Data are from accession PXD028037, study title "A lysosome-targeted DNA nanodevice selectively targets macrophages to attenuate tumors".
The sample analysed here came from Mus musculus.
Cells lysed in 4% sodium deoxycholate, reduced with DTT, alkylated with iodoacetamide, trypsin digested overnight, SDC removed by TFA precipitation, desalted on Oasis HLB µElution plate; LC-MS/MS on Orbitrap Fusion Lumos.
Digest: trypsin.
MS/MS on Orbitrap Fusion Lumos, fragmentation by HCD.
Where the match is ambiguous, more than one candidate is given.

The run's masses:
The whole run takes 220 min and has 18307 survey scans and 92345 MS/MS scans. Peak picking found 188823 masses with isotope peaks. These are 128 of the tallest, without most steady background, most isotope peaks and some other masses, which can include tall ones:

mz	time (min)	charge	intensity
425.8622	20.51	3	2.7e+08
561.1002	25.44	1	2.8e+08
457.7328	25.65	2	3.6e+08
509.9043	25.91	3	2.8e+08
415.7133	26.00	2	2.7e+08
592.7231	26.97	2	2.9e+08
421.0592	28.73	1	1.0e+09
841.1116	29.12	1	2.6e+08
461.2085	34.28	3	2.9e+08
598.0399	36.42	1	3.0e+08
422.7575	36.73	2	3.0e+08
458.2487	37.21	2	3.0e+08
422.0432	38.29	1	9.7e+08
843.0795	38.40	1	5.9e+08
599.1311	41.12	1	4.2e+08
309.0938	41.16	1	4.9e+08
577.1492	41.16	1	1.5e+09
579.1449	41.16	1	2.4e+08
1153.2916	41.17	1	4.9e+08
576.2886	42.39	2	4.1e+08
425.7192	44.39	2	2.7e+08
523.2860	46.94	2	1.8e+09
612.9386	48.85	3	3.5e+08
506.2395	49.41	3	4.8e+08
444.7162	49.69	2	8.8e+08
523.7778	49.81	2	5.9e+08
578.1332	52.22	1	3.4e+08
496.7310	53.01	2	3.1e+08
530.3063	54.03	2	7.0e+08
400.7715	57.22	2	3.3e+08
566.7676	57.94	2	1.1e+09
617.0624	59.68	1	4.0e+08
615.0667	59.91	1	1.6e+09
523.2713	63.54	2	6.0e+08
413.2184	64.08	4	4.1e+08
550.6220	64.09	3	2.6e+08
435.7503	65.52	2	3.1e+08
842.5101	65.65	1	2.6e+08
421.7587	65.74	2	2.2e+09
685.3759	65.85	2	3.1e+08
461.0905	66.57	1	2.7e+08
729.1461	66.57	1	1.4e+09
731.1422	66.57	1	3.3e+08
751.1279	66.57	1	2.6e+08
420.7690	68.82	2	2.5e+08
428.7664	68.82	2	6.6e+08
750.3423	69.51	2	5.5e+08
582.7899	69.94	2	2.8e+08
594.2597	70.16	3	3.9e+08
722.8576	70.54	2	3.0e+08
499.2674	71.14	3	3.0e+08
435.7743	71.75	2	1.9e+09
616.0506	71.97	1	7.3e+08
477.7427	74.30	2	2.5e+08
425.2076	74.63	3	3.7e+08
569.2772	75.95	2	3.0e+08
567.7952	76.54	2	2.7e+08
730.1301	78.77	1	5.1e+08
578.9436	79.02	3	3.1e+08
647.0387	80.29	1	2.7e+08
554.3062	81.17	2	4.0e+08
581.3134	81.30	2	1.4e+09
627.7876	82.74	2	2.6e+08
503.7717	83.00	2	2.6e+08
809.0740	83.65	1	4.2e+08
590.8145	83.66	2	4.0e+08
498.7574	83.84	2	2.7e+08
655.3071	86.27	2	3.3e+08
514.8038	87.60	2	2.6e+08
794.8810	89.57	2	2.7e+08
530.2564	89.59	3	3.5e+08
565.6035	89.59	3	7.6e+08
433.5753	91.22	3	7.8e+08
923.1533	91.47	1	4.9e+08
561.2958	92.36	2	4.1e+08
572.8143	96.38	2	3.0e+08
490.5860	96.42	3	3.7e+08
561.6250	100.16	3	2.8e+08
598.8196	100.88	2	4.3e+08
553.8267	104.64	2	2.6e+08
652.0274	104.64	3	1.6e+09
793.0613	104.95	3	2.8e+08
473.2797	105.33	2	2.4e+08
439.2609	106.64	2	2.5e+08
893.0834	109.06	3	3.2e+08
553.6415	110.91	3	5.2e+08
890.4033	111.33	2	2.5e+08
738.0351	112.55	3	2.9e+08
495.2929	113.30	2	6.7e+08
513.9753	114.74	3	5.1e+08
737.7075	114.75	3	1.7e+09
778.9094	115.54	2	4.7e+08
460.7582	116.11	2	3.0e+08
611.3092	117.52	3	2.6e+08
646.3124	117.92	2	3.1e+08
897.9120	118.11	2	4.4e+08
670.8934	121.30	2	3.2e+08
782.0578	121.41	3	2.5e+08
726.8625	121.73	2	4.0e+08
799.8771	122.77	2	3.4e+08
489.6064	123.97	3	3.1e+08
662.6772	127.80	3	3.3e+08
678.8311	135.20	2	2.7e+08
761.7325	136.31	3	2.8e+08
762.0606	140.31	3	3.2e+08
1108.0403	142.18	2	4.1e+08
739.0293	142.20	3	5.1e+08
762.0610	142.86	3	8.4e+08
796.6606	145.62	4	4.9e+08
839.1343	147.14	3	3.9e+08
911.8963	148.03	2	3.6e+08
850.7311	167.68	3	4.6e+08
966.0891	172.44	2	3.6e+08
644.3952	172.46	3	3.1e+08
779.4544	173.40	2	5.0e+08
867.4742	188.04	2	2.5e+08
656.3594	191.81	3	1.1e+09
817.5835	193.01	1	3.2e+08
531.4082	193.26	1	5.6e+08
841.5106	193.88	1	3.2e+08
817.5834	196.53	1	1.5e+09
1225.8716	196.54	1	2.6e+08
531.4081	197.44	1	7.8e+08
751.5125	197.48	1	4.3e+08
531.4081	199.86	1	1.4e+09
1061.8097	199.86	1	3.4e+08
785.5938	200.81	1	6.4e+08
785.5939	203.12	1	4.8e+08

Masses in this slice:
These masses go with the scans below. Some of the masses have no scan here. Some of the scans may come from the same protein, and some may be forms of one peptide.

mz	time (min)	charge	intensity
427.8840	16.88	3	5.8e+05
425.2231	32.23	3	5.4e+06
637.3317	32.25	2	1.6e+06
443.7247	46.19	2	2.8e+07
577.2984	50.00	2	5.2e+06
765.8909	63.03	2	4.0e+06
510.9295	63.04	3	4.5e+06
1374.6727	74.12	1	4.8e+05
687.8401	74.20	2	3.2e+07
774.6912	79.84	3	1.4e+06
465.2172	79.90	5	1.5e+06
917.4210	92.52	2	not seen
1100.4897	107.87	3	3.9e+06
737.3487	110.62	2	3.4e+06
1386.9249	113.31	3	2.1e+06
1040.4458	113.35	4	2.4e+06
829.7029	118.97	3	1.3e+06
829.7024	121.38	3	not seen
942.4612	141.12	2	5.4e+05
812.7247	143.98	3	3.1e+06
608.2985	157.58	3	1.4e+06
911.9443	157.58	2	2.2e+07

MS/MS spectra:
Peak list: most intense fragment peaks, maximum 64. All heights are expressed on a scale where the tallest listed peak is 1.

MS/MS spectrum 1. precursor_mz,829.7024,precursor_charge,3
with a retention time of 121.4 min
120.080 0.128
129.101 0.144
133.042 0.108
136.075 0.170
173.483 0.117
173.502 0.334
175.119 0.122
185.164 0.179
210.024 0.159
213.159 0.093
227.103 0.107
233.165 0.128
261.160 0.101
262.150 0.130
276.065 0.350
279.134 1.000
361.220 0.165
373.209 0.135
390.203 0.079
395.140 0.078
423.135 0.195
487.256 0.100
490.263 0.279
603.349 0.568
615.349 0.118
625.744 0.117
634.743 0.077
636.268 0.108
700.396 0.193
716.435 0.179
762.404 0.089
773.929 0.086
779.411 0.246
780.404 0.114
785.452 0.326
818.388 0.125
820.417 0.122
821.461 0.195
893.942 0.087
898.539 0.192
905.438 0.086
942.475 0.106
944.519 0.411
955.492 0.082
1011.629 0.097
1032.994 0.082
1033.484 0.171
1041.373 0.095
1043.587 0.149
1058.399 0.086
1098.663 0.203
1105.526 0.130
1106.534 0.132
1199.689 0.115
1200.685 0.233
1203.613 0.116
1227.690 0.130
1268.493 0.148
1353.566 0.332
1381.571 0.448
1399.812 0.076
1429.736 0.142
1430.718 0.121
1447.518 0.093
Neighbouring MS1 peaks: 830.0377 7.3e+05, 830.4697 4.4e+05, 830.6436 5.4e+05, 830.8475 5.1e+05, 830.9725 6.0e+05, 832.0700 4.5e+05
Fragment assignments:
* 120.080 = imm F
* 133.042 = a1
* 136.075 = imm Y
* 175.119 = y1
* 262.150 = y2
* 276.065 = b2
* 361.220 = y3
* 395.140 = a3
* 423.135 = b3
* 490.263 = y4
* 603.349 = y5
* 716.435 = y6
* 893.942 = y15++
* 944.519 = y8
* 1032.994 = y17++
* 1041.373 = b8-NH3
* 1043.587 = y9
* 1058.399 = b8
* 1106.534 = y18++
* 1203.613 = y10
* 1429.736 = y12
Plausible peptides:
* C[+57.0215]N[+0.9840]FYDNKDPEC[+57.0215]VNNLLEVSR, probability 99%
Protein: Lysosomal protective protein (Ctsa, P16675)

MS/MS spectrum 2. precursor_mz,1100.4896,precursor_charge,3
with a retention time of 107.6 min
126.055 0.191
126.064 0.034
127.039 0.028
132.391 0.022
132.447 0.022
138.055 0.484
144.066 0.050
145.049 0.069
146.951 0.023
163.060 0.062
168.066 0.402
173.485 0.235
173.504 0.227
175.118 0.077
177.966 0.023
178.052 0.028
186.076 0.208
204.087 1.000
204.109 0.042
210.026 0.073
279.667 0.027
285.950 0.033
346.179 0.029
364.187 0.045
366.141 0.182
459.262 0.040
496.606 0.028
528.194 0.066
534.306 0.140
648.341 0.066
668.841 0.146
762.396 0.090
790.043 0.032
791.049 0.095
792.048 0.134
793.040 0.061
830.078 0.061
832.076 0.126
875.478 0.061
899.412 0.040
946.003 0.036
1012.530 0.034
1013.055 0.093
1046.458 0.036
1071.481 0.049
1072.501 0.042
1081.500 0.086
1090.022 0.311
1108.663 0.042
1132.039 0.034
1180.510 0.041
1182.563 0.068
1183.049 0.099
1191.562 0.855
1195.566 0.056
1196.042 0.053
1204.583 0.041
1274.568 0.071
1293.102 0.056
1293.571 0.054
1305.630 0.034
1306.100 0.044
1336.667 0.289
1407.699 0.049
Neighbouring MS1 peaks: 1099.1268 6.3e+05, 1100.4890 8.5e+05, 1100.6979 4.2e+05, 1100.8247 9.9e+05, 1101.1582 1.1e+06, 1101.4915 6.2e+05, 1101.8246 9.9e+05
Fragment assignments:
* 138.055 = oxonium HexNAc fragment
* 144.066 = oxonium HexNAc fragment
* 168.066 = oxonium HexNAc-2H2O
* 175.118 = y1
* 186.076 = oxonium HexNAc-H2O
* 204.087 = oxonium HexNAc
* 366.141 = oxonium HexHexNAc
* 528.194 = oxonium Hex2HexNAc
* 534.306 = y4
* 648.341 = y5
* 668.841 = y11++
* 762.396 = y6
* 875.478 = y7
* 1046.458 = Y4+++
* 1071.481 = b10
* 1081.500 = y19-NH3++
* 1090.022 = y19++
* 1305.630 = Y1++
* 1336.667 = y11
* 1407.699 = y12
Plausible peptides:
* LDPPC[+57.0215]TN[+892.3172]TTAPSNYLNNPYVR, probability 90%
Protein: Lysosomal protective protein (Ctsa, P16675)

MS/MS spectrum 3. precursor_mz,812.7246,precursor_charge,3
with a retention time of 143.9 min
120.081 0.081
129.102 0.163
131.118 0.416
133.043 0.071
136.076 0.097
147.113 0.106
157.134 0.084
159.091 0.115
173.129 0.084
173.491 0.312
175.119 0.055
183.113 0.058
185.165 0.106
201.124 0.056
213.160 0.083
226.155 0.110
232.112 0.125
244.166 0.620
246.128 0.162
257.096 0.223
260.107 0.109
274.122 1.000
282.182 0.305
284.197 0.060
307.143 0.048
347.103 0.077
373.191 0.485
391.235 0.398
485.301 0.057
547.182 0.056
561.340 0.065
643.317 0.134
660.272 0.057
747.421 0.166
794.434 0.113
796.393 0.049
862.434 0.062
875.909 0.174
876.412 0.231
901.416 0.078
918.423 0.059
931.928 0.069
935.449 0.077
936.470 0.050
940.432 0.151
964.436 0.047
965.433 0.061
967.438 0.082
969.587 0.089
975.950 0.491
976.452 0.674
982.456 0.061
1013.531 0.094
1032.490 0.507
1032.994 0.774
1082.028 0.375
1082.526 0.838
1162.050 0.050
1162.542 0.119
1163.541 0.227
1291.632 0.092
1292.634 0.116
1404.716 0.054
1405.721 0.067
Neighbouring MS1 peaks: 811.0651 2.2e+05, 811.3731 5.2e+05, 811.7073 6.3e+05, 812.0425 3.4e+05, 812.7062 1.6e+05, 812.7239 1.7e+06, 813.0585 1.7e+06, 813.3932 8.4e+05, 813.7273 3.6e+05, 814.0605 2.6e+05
Fragment assignments:
* 120.081 = imm F
* 129.102 = y1-H2O
* 133.043 = imm C(cam)
* 147.113 = y1
* 159.091 = imm W
* 185.165 = internal-VI-CO
* 213.160 = internal-VI
* 226.155 = y2-H2O
* 232.112 = internal-C[+57.0215]V-CO
* 244.166 = y2
* 246.128 = a2
* 260.107 = internal-C[+57.0215]V
* 274.122 = b2
* 284.197 = internal-VIA
* 347.103 = internal-EC[+57.0215]G
* 373.191 = b3
* 391.235 = y3
* 561.340 = y5
* 747.421 = y6
* 875.909 = y15++
* 876.412 = y15++ isotope
* 940.432 = y16++
* 967.438 = y17-NH3++
* 975.950 = y17++
* 976.452 = y17++ isotope
* 1032.490 = y18++
* 1032.994 = y18++ isotope
* 1082.028 = y19++
* 1082.526 = y19++ isotope
* 1162.050 = y20++
* 1162.542 = y20++ isotope
* 1163.541 = y10
* 1291.632 = y11
* 1292.634 = y11 isotope
* 1404.716 = y12
* 1405.721 = y12 isotope
Plausible peptides:
* LC[+57.0215]VIAEC[+57.0215]GELKEGDDWGIFPK, probability 99%
Protein: Peptidyl-prolyl cis-trans isomerase D (Ppid, Q9CR16)

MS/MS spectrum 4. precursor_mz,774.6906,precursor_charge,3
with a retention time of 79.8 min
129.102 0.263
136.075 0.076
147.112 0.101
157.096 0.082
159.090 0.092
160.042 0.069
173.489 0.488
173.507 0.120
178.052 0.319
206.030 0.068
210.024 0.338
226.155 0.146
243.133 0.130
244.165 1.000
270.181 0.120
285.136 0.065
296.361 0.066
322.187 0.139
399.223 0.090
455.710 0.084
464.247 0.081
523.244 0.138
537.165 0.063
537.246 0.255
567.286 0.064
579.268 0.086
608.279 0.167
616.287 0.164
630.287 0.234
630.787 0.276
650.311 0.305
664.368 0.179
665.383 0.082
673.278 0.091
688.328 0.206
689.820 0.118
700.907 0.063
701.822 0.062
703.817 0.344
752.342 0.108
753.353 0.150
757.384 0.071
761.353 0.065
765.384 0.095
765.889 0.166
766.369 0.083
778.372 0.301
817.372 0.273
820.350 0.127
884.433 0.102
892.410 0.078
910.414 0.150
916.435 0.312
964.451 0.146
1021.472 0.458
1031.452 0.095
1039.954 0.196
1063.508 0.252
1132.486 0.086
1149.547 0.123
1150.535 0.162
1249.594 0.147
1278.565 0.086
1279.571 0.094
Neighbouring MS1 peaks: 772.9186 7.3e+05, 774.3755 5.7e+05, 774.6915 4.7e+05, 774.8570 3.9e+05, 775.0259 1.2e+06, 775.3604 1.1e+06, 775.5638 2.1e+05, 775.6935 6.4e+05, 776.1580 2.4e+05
Fragment assignments:
* 129.102 = y1-H2O
* 136.075 = imm Y
* 147.112 = y1
* 159.090 = imm W
* 226.155 = y2-H2O
* 244.165 = y2
* 285.136 = internal-HF
* 455.710 = b8++
* 523.244 = y9-H2O++
* 537.246 = b9++
* 608.279 = b6-H2O
* 616.287 = y10-H2O++
* 630.287 = b10++
* 630.787 = b10++ isotope
* 688.328 = y6
* 703.817 = b11++
* 753.353 = b12++
* 817.372 = y7
* 892.410 = b8-H2O
* 910.414 = b8
* 916.435 = y8
* 1031.452 = b17-NH3++
* 1039.954 = b17++
* 1063.508 = y9
* 1249.594 = y10
Plausible peptides:
* ASDSKHFHYWFVESQNDPK, probability 90%
Protein: Lysosomal protective protein (Ctsa, P16675)
Likely also present: GVLEQGWQADSTTR, charge 2, m/z 774.38; its peaks: b2 157.096, b3 270.181, b4 399.223, y4 464.247, y6 650.311, y7 778.372, y8 964.451, y9 1021.472, y11 1278.565

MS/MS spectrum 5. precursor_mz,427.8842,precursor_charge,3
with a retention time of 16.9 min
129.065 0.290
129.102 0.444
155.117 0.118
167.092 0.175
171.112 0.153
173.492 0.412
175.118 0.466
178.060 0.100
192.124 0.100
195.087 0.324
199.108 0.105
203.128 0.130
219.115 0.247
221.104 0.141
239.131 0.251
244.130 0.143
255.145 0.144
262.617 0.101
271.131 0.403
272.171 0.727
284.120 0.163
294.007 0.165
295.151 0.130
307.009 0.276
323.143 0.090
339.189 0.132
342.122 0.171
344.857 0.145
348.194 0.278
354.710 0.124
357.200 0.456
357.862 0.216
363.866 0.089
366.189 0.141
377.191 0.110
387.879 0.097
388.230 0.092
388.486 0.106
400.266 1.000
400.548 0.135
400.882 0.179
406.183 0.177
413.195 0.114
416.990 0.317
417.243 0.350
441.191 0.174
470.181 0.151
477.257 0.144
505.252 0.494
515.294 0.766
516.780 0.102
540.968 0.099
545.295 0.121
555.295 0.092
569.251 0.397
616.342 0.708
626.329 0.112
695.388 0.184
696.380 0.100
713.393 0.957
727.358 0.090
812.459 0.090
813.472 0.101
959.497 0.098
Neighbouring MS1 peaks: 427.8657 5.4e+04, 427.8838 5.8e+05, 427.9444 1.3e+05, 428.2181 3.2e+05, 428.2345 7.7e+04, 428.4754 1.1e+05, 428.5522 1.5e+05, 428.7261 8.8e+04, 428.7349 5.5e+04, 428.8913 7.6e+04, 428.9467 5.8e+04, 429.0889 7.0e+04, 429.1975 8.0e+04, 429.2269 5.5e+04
Fragment assignments:
* 129.065 = b2
* 167.092 = internal-GH-CO
* 171.112 = internal-PT-CO
* 175.118 = y1
* 192.124 = y3-NH3++
* 195.087 = internal-GH
* 199.108 = internal-PT
* 244.130 = internal-DK
* 255.145 = y2-NH3
* 272.171 = y2
* 295.151 = a4
* 323.143 = b4
* 342.122 = internal-GHM[+15.9949]
* 348.194 = y6-H2O++
* 357.200 = y6++
* 366.189 = y9+++
* 400.266 = y3
* 406.183 = b5-CH4SO
* 441.191 = internal-GHM[+15.9949]V
* 470.181 = b5
* 505.252 = b6-CH4SO
* 515.294 = y4
* 569.251 = b6
* 616.342 = y5
* 695.388 = y6-H2O
* 713.393 = y6
* 812.459 = y7
* 959.497 = y8
Plausible peptides:
* GAGHM[+15.9949]VPTDKPR, probability 99%
Protein: Lysosomal protective protein (Ctsa, P16675)

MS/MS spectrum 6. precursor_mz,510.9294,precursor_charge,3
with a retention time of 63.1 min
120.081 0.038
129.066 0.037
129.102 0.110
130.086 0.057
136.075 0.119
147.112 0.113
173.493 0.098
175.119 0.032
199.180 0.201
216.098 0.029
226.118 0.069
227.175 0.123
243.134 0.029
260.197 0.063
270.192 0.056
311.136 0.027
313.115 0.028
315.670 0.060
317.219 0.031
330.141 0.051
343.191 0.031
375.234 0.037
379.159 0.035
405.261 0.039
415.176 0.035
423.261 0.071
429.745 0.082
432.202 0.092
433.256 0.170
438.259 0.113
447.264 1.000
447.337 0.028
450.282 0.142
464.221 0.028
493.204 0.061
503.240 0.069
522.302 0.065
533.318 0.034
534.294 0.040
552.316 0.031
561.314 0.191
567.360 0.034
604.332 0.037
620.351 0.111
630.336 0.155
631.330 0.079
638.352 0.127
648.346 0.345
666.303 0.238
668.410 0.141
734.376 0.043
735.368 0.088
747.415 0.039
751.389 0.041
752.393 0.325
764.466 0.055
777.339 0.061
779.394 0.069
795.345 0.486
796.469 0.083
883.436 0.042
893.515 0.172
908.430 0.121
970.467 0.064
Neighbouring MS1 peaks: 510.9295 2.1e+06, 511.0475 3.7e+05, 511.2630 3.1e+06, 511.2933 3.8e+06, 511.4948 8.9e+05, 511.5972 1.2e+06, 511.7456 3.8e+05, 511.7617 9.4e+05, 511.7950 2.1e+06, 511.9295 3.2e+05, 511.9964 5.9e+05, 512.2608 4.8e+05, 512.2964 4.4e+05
Fragment assignments:
* 129.102 = y1-H2O
* 130.086 = y1-NH3
* 136.075 = imm Y
* 147.112 = y1
* 260.197 = y2
* 270.192 = b2
* 315.670 = b5-H2O++
* 330.141 = internal-NSQ
* 379.159 = internal-YQS
* 405.261 = a3
* 423.261 = y3
* 433.256 = b3
* 493.204 = internal-NSQY
* 533.318 = a4
* 534.294 = y4-NH3
* 561.314 = b4
* 620.351 = a5
* 630.336 = b5-H2O
* 638.352 = y5
* 648.346 = b5
* 734.376 = y6-H2O
* 735.368 = y6-NH3
* 751.389 = a6
* 752.393 = y6
* 779.394 = b6
* 883.436 = y7
* 970.467 = y8
Plausible peptides:
* RLYQSMNSQYLK, probability 99%
Protein: Lysosomal protective protein (Ctsa, P16675)
Likely also present: ILEYAPC[+57.0215]R, charge 2, m/z 511.26; its peaks: y1 175.119, b2 227.175, y3 432.202, y4 503.240, y5 666.303, y6 795.345, y7 908.430

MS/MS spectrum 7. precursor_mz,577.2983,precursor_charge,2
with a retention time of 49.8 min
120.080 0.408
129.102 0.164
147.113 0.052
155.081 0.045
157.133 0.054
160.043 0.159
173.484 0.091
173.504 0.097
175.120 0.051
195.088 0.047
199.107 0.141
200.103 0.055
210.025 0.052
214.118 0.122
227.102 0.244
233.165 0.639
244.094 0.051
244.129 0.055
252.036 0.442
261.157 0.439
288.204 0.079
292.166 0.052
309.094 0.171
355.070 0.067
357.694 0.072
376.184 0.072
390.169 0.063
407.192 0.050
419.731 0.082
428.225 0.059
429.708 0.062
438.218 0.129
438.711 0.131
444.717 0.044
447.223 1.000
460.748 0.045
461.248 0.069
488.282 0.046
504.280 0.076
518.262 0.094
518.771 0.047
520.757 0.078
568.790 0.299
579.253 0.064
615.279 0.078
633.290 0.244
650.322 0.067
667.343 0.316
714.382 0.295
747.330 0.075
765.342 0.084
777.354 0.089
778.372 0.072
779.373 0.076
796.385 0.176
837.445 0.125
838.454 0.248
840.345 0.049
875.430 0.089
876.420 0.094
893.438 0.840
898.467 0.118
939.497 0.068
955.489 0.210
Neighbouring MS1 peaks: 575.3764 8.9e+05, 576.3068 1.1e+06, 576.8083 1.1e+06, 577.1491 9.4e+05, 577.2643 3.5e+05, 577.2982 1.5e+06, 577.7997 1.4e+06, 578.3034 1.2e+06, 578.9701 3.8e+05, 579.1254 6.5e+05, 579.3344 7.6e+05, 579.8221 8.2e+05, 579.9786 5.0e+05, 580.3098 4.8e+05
Fragment assignments:
* 120.080 = imm F
* 129.102 = y1-H2O
* 147.113 = y1
* 199.107 = internal-PE-CO
* 227.102 = internal-PE
* 233.165 = a2
* 244.129 = y2-NH3
* 261.157 = b2
* 292.166 = internal-YK
* 376.184 = y3
* 390.169 = internal-PEY
* 407.192 = internal-YKD
* 438.218 = b7-H2O++
* 438.711 = b7-NH3++
* 447.223 = b7++
* 504.280 = y4
* 518.262 = internal-PEYK
* 520.757 = y8++
* 568.790 = parent-NH3++
* 633.290 = internal-PEYKD
* 650.322 = b5
* 667.343 = y5
* 747.330 = internal-PEYKDN
* 778.372 = y6-H2O
* 796.385 = y6
* 875.430 = b7-H2O
* 876.420 = b7-NH3
* 893.438 = b7
Plausible peptides:
* LFPEYKDNK, probability 99%
Protein: Lysosomal protective protein (Ctsa, P16675)

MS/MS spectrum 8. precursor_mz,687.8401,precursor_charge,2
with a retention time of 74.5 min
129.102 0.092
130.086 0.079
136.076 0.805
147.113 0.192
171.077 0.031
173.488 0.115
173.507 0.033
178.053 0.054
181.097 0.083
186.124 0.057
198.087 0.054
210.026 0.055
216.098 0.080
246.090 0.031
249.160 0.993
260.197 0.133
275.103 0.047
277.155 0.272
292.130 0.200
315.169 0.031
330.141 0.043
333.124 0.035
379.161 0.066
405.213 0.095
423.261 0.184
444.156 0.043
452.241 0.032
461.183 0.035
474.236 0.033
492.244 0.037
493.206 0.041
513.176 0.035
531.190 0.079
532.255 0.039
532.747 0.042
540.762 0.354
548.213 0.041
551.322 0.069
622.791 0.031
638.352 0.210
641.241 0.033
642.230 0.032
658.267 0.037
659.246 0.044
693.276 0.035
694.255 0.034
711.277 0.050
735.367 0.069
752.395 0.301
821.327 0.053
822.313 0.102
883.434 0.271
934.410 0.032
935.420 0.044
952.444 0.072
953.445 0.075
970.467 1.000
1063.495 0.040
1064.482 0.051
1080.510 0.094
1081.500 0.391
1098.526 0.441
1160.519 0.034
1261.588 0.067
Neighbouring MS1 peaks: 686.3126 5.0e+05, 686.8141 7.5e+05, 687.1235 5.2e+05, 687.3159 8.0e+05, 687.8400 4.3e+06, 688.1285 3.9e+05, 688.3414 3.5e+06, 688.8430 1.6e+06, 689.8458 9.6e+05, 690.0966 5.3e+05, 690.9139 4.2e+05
Against scan 6, the neutral mass is about 156.10 Da lighter. Recurring here: scan 6's y1, y2, y3, y5, y6, y7 and y8. Shifted by that mass: that scan's b3 to 277.155 (b2 here), b4 to 405.213 (b3 here), b5 to 492.244 (b4 here).
Fragment assignments:
* 129.102 = y1-H2O
* 130.086 = y1-NH3
* 136.076 = imm Y
* 147.113 = y1
* 198.087 = internal-QS-H2O
* 216.098 = internal-QS
* 246.090 = internal-MN
* 249.160 = a2
* 260.197 = y2
* 277.155 = b2
* 292.130 = internal-YQ
* 330.141 = internal-NSQ
* 333.124 = internal-SMN
* 379.161 = internal-YQS
* 405.213 = b3
* 423.261 = y3
* 461.183 = internal-QSMN
* 474.236 = b4-H2O
* 492.244 = b4
* 493.206 = internal-NSQY
* 540.762 = y9-H2O++
* 551.322 = y4
* 622.791 = y10-NH3++
* 638.352 = y5
* 735.367 = y6-NH3
* 752.395 = y6
* 883.434 = y7
* 934.410 = b8-H2O
* 953.445 = y8-NH3
* 970.467 = y8
* 1080.510 = y9-H2O
* 1081.500 = y9-NH3
* 1098.526 = y9
* 1261.588 = y10
Plausible peptides:
* LYQSMNSQYLK, probability 99%
Protein: Lysosomal protective protein (Ctsa, P16675)

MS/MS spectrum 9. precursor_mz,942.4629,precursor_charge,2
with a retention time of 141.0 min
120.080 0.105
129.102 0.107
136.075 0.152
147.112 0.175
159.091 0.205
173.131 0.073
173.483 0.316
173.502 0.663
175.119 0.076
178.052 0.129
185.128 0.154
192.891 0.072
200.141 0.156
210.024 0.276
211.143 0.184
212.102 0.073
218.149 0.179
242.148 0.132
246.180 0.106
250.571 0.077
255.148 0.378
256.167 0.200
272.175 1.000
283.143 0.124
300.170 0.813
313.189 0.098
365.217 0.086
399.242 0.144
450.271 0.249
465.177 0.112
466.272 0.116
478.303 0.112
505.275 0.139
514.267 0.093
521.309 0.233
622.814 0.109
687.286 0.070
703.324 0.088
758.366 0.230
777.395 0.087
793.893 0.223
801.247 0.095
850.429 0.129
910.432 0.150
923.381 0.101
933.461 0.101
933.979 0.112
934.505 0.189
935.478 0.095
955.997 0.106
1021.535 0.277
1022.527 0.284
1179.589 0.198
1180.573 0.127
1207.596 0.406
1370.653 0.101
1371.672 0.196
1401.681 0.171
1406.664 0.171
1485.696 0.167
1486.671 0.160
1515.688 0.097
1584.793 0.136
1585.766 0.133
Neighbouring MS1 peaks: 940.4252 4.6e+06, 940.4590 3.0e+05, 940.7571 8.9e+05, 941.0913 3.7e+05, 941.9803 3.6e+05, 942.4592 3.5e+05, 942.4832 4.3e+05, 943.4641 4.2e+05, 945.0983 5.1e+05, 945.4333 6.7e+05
Fragment assignments:
* 120.080 = imm F
* 129.102 = y1-H2O
* 136.075 = imm Y
* 147.112 = y1
* 159.091 = imm W
* 246.180 = y2
* 272.175 = a2
* 300.170 = b2
* 399.242 = b3
* 450.271 = y4
* 514.267 = b4
* 521.309 = y5
* 933.461 = parent-H2O++
* 934.505 = y9
* 1021.535 = y10
* 1207.596 = y12
* 1370.653 = y13
* 1485.696 = y14
Plausible peptides:
* WLVDYGESGEQVAGFVK, probability 99%
Protein: Lysosomal protective protein (Ctsa, P16675)

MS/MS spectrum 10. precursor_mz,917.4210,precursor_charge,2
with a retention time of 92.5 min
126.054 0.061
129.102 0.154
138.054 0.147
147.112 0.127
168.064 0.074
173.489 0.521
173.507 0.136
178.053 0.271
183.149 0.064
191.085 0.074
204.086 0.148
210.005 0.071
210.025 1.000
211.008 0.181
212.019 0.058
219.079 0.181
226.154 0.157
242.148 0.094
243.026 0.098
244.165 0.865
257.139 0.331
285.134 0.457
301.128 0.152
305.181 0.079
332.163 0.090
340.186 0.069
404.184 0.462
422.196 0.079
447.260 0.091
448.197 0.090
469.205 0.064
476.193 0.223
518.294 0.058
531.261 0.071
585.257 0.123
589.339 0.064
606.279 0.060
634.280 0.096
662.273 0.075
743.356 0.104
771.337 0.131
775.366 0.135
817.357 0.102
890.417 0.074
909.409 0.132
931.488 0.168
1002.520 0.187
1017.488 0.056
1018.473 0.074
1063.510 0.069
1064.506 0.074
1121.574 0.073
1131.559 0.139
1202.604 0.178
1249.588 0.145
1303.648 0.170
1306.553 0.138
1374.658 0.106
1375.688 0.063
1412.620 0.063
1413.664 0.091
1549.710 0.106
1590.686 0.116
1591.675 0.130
Relative to scan 4, this peptide measures about 488.22 Da lighter. Shared peaks include that scan's y1, y2, y7, y9 and y10. Moved by the same mass: that scan's b8 to 422.196 (b3 here).
Fragment assignments:
* 129.102 = y1-H2O
* 147.112 = y1
* 226.154 = y2-H2O
* 244.165 = y2
* 257.139 = a2
* 285.134 = b2
* 404.184 = b3-H2O
* 422.196 = b3
* 448.197 = internal-FHY
* 585.257 = b4
* 634.280 = internal-FHYW
* 771.337 = b5
* 775.366 = y12++
* 817.357 = y7
* 1017.488 = b7
* 1063.510 = y9
* 1064.506 = y9 isotope
* 1249.588 = y10
* 1412.620 = y11
* 1549.710 = y12
* 1590.686 = b12
Plausible peptides:
* HFHYWFVESQNDPK, probability 99%
Protein: Lysosomal protective protein (Ctsa, P16675)

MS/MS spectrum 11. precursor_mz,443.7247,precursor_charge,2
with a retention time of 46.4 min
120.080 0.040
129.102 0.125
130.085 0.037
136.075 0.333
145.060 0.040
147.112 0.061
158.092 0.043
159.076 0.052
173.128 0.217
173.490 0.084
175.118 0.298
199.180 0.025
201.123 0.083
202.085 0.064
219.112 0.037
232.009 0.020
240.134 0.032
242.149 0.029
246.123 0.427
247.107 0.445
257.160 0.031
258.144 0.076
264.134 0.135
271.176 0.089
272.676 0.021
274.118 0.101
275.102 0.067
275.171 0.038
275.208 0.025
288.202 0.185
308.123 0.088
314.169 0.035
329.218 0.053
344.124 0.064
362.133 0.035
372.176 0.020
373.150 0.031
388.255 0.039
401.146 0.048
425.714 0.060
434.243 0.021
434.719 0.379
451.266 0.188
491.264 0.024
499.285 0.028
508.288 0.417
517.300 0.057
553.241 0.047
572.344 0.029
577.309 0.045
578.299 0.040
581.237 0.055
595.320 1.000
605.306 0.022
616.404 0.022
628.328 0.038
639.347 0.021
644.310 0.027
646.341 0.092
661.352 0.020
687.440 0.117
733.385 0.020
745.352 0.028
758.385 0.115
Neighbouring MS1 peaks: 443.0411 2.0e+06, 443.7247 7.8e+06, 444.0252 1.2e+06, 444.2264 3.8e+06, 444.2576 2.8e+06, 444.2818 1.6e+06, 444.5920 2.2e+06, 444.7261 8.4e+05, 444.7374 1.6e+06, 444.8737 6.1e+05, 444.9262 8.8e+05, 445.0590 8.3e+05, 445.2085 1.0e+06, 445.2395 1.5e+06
Fragment assignments:
* 136.075 = imm Y
* 145.060 = internal-SG
* 158.092 = y1-NH3
* 175.118 = y1
* 264.134 = a2
* 271.176 = y2-NH3
* 274.118 = b2-H2O
* 275.102 = b2-NH3
* 288.202 = y2
* 308.123 = internal-YSG
* 362.133 = b3-NH3
* 434.243 = y3-NH3
* 434.719 = parent-H2O++
* 451.266 = y3
* 491.264 = y4-NH3
* 508.288 = y4
* 577.309 = y5-H2O
* 578.299 = y5-NH3
* 581.237 = b5-H2O
* 595.320 = y5
* 758.385 = y6
Plausible peptides:
* QYSGYLR, probability 99%
Protein: Lysosomal protective protein (Ctsa, P16675)
Likely also present: KKDLSLEEIQK, charge 3, m/z 444.26; its peaks: y1 147.112, y2 275.171, y3 388.255, y4 517.300, b5 572.344, y5 646.341

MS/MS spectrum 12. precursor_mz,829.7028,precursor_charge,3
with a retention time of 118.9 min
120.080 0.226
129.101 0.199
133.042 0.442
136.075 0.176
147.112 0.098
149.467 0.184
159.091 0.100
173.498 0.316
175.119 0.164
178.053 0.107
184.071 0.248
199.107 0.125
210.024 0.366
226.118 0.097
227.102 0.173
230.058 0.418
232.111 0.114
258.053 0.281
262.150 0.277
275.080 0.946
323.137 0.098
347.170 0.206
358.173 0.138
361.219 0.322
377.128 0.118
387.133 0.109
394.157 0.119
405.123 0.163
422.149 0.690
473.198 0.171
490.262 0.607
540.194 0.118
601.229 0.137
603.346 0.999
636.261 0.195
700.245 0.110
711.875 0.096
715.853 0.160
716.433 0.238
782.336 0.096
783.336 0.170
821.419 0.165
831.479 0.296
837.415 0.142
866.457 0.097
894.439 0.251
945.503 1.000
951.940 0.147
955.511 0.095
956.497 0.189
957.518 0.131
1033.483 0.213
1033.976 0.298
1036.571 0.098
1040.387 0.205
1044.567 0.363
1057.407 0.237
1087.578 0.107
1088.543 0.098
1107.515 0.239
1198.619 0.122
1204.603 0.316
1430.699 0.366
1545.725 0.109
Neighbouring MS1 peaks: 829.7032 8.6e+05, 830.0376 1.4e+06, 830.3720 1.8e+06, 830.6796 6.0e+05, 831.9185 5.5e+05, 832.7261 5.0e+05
The same precursor as scan 1, but 2 min earlier. A modification may sit on another residue here, which would move the fragments between the two sites. Recurring here: scan 1's y1, y2, y3, y4, y5 and y6.
Fragment assignments:
* 120.080 = imm F
* 133.042 = a1
* 136.075 = imm Y
* 175.119 = y1
* 199.107 = internal-PE-CO
* 227.102 = internal-PE
* 258.053 = b2-NH3
* 262.150 = y2
* 275.080 = b2
* 358.173 = internal-DNK
* 361.219 = y3
* 387.133 = internal-PEC[+57.0215]
* 394.157 = a3
* 405.123 = b3-NH3
* 422.149 = b3
* 473.198 = internal-DNKD
* 490.262 = y4
* 603.346 = y5
* 700.245 = b5
* 715.853 = y12++
* 716.433 = y6
* 837.415 = y14++
* 894.439 = y15++
* 945.503 = y8
* 951.940 = y16++
* 1033.483 = y17++
* 1040.387 = b8-NH3
* 1044.567 = y9
* 1057.407 = b8
* 1204.603 = y10
* 1430.699 = y12
* 1545.725 = y13
Plausible peptides:
* C[+57.0215]NFYDNKDPEC[+57.0215]VNN[+0.9840]LLEVSR, probability 65%
* C[+57.0215]NFYDNKDPEC[+57.0215]VN[+0.9840]NLLEVSR, probability 35%
Positional isomers that this scan does not fully resolve.
Protein: Lysosomal protective protein (Ctsa, P16675)

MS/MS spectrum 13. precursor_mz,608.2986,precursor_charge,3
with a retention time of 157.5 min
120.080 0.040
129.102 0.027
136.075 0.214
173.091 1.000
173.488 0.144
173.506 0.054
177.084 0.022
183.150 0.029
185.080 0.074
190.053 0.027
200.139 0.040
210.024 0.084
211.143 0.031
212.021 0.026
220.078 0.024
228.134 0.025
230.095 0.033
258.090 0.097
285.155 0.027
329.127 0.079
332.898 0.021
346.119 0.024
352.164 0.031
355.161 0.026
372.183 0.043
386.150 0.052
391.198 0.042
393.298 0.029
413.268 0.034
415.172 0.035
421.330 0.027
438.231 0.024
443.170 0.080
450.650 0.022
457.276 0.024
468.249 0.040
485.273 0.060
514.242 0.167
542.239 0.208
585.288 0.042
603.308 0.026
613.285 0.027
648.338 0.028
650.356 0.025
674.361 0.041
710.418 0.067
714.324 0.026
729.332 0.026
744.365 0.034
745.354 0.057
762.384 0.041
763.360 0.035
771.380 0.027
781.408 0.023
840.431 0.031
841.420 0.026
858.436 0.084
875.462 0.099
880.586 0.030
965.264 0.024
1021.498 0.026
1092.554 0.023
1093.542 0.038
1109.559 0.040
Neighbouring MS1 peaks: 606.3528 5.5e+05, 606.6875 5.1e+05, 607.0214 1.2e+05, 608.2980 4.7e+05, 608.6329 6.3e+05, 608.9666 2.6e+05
Fragment assignments:
* 136.075 = imm Y
* 173.091 = y2
* 200.139 = internal-LN-CO
* 228.134 = internal-LN
* 230.095 = internal-PC[+57.0215]-CO
* 258.090 = internal-PC[+57.0215]
* 285.155 = internal-GLN
* 329.127 = internal-APC[+57.0215]
* 346.119 = internal-C[+57.0215]AGG
* 355.161 = b4-NH3
* 372.183 = b4
* 386.150 = internal-PC[+57.0215]AG
* 391.198 = internal-NIY
* 443.170 = internal-PC[+57.0215]AGG
* 457.276 = a5
* 468.249 = b5-NH3
* 485.273 = b5
* 542.239 = internal-PC[+57.0215]AGGV
* 648.338 = b6
* 714.324 = y8
* 744.365 = b7-H2O
* 745.354 = b7-NH3
* 762.384 = b7
* 858.436 = b8-NH3
* 875.462 = b8
* 1021.498 = b9-NH3
* 1092.554 = b10-NH3
* 1109.559 = b10
Plausible peptides:
* SGLNIYNLYAPC[+57.0215]AGGVPG, probability 90%
Protein: Lysosomal protective protein (Ctsa, P16675)

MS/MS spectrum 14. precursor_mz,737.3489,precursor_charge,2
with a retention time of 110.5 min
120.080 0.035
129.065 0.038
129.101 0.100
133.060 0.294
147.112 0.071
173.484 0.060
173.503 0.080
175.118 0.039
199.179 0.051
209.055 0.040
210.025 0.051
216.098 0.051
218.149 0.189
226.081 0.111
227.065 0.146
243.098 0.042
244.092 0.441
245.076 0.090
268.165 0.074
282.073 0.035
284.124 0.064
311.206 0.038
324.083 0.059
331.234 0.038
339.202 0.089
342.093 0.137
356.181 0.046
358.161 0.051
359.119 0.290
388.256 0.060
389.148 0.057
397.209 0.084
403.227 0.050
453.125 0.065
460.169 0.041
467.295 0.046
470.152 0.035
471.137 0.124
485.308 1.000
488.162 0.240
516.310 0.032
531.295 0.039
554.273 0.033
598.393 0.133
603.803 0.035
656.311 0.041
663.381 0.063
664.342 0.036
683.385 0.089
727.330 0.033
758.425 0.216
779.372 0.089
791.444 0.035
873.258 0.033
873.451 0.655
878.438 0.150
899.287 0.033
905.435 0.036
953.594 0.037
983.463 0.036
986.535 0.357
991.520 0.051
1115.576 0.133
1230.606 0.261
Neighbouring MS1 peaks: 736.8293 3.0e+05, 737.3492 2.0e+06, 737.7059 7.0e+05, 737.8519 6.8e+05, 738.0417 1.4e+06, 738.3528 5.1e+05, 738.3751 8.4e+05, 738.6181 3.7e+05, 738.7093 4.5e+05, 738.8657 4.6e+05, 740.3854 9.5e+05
Fragment assignments:
* 129.101 = y1-H2O
* 147.112 = y1
* 216.098 = a2
* 218.149 = y2
* 226.081 = b2-H2O
* 227.065 = b2-NH3
* 244.092 = b2
* 245.076 = internal-DE
* 268.165 = internal-LPG
* 331.234 = y3
* 339.202 = internal-PGLA
* 342.093 = b3-NH3
* 358.161 = internal-DEI
* 359.119 = b3
* 388.256 = y4
* 389.148 = internal-IDC[+57.0215]
* 460.169 = a4
* 470.152 = b4-H2O
* 471.137 = b4-NH3
* 485.308 = y5
* 488.162 = b4
* 598.393 = y6
* 758.425 = y7
* 873.451 = y8
* 986.535 = y9
* 1115.576 = y10
* 1230.606 = y11
Plausible peptides:
* DQDEIDC[+57.0215]LPGLAK, probability 99%
Protein: Lysosomal protective protein (Ctsa, P16675)

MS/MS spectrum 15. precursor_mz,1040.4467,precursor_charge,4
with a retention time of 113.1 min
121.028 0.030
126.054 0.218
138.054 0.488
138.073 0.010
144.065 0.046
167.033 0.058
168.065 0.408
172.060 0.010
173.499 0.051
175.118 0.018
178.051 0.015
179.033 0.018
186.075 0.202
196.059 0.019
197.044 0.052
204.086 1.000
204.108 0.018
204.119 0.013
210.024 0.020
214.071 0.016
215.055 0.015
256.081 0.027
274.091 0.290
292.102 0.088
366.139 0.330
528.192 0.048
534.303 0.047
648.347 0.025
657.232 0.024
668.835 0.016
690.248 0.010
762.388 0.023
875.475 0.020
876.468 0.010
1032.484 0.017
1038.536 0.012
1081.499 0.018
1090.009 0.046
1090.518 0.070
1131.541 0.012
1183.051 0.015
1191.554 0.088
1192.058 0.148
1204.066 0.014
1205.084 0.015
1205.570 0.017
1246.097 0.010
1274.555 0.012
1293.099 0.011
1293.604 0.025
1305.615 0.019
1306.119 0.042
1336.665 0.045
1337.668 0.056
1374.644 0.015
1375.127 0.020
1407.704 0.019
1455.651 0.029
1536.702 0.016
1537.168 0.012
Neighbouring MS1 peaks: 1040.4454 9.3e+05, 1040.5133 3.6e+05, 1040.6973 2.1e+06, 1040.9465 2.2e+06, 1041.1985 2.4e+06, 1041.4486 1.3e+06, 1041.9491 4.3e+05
Fragment assignments:
* 138.054 = oxonium HexNAc fragment
* 144.065 = oxonium HexNAc fragment
* 168.065 = oxonium HexNAc-2H2O
* 175.118 = y1
* 186.075 = oxonium HexNAc-H2O
* 204.086 = oxonium HexNAc
* 274.091 = oxonium NeuAc-H2O
* 292.102 = oxonium NeuAc
* 366.139 = oxonium HexHexNAc
* 528.192 = oxonium Hex2HexNAc
* 534.303 = y4
* 648.347 = y5
* 657.232 = oxonium HexHexNAcNeuAc
* 668.835 = y11++
* 762.388 = y6
* 875.475 = y7
* 1032.484 = y18-H2O++
* 1038.536 = y8
* 1081.499 = y19-NH3++
* 1090.009 = y19++
* 1090.518 = y19++ isotope
* 1204.066 = Y0++
* 1305.615 = Y1++
* 1306.119 = Y1++ isotope
* 1336.665 = y11
* 1337.668 = y11 isotope
* 1407.704 = y12
Plausible peptides:
* LDPPC[+57.0215]TN[+1751.6242]TTAPSNYLNNPYVR, probability 90%
Protein: Lysosomal protective protein (Ctsa, P16675)

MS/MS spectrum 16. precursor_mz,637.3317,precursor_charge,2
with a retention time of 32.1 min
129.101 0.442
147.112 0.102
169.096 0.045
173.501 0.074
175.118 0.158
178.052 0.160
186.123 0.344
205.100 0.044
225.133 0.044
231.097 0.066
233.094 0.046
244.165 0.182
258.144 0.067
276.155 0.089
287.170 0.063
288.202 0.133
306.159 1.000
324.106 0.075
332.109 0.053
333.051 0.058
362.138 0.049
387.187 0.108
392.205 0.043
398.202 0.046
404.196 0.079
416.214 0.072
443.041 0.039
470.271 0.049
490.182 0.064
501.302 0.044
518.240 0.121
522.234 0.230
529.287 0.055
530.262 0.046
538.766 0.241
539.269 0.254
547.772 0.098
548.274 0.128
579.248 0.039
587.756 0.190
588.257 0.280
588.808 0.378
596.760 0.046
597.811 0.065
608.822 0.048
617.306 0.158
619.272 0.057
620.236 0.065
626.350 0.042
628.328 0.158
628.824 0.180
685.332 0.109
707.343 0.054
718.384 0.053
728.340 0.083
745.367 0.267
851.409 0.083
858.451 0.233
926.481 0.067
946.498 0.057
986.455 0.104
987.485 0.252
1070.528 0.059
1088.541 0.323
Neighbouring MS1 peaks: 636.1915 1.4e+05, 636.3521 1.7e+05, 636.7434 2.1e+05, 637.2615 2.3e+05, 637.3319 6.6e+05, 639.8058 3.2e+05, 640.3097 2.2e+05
Fragment assignments:
* 129.101 = y1-H2O
* 147.112 = y1
* 169.096 = b2-NH3
* 186.123 = b2
* 244.165 = y2
* 287.170 = b3
* 398.202 = b4-H2O
* 404.196 = y3
* 416.214 = b4
* 518.240 = y4
* 608.822 = y10++
* 617.306 = y5
* 628.328 = parent-H2O++
* 628.824 = parent-NH3++
* 728.340 = y6-NH3
* 745.367 = y6
* 858.451 = y7
* 987.485 = y8
* 1070.528 = y9-H2O
* 1088.541 = y9
Plausible peptides:
* GKTEIQVNC[+57.0215]PK, probability 99%
Protein: Synaptophysin-like protein 1 (Sypl1, O09117)

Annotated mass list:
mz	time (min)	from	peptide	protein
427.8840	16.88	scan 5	GAGHM[+15.9949]VPTDKPR	Ctsa
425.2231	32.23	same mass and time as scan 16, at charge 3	GKTEIQVNC[+57.0215]PK	Sypl1
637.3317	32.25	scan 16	GKTEIQVNC[+57.0215]PK	Sypl1
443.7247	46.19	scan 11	QYSGYLR	Ctsa
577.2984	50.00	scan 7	LFPEYKDNK	Ctsa
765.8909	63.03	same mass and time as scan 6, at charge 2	RLYQSMNSQYLK	Ctsa
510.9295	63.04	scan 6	RLYQSMNSQYLK	Ctsa
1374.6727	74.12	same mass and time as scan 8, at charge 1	LYQSMNSQYLK	Ctsa
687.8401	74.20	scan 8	LYQSMNSQYLK	Ctsa
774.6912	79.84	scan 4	ASDSKHFHYWFVESQNDPK	Ctsa
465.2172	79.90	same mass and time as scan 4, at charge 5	ASDSKHFHYWFVESQNDPK	Ctsa
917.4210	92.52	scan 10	HFHYWFVESQNDPK	Ctsa
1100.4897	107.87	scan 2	LDPPC[+57.0215]TN[+892.3172]TTAPSNYLNNPYVR	Ctsa
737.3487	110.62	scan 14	DQDEIDC[+57.0215]LPGLAK	Ctsa
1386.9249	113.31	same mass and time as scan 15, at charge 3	LDPPC[+57.0215]TN[+1751.6242]TTAPSNYLNNPYVR	Ctsa
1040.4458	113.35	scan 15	LDPPC[+57.0215]TN[+1751.6242]TTAPSNYLNNPYVR	Ctsa
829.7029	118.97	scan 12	C[+57.0215]NFYDNKDPEC[+57.0215]VNN[+0.9840]LLEVSR (site uncertain)	Ctsa
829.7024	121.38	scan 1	C[+57.0215]N[+0.9840]FYDNKDPEC[+57.0215]VNNLLEVSR	Ctsa
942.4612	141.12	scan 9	WLVDYGESGEQVAGFVK	Ctsa
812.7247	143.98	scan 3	LC[+57.0215]VIAEC[+57.0215]GELKEGDDWGIFPK	Ppid
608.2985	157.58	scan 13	SGLNIYNLYAPC[+57.0215]AGGVPG	Ctsa
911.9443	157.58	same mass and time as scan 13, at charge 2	SGLNIYNLYAPC[+57.0215]AGGVPG	Ctsa

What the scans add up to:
- Scans 1, 2, 4, 5, 6, 7, 8, 9, 10, 11, 12, 13, 14 and 15: 12 peptides of Lysosomal protective protein (Ctsa, P16675). These scans cover residues 26-38, 44-69, 158-166, 241-260, 265-282, 321-341, 366-377, 420-436 and 448-459 of its 474 residues.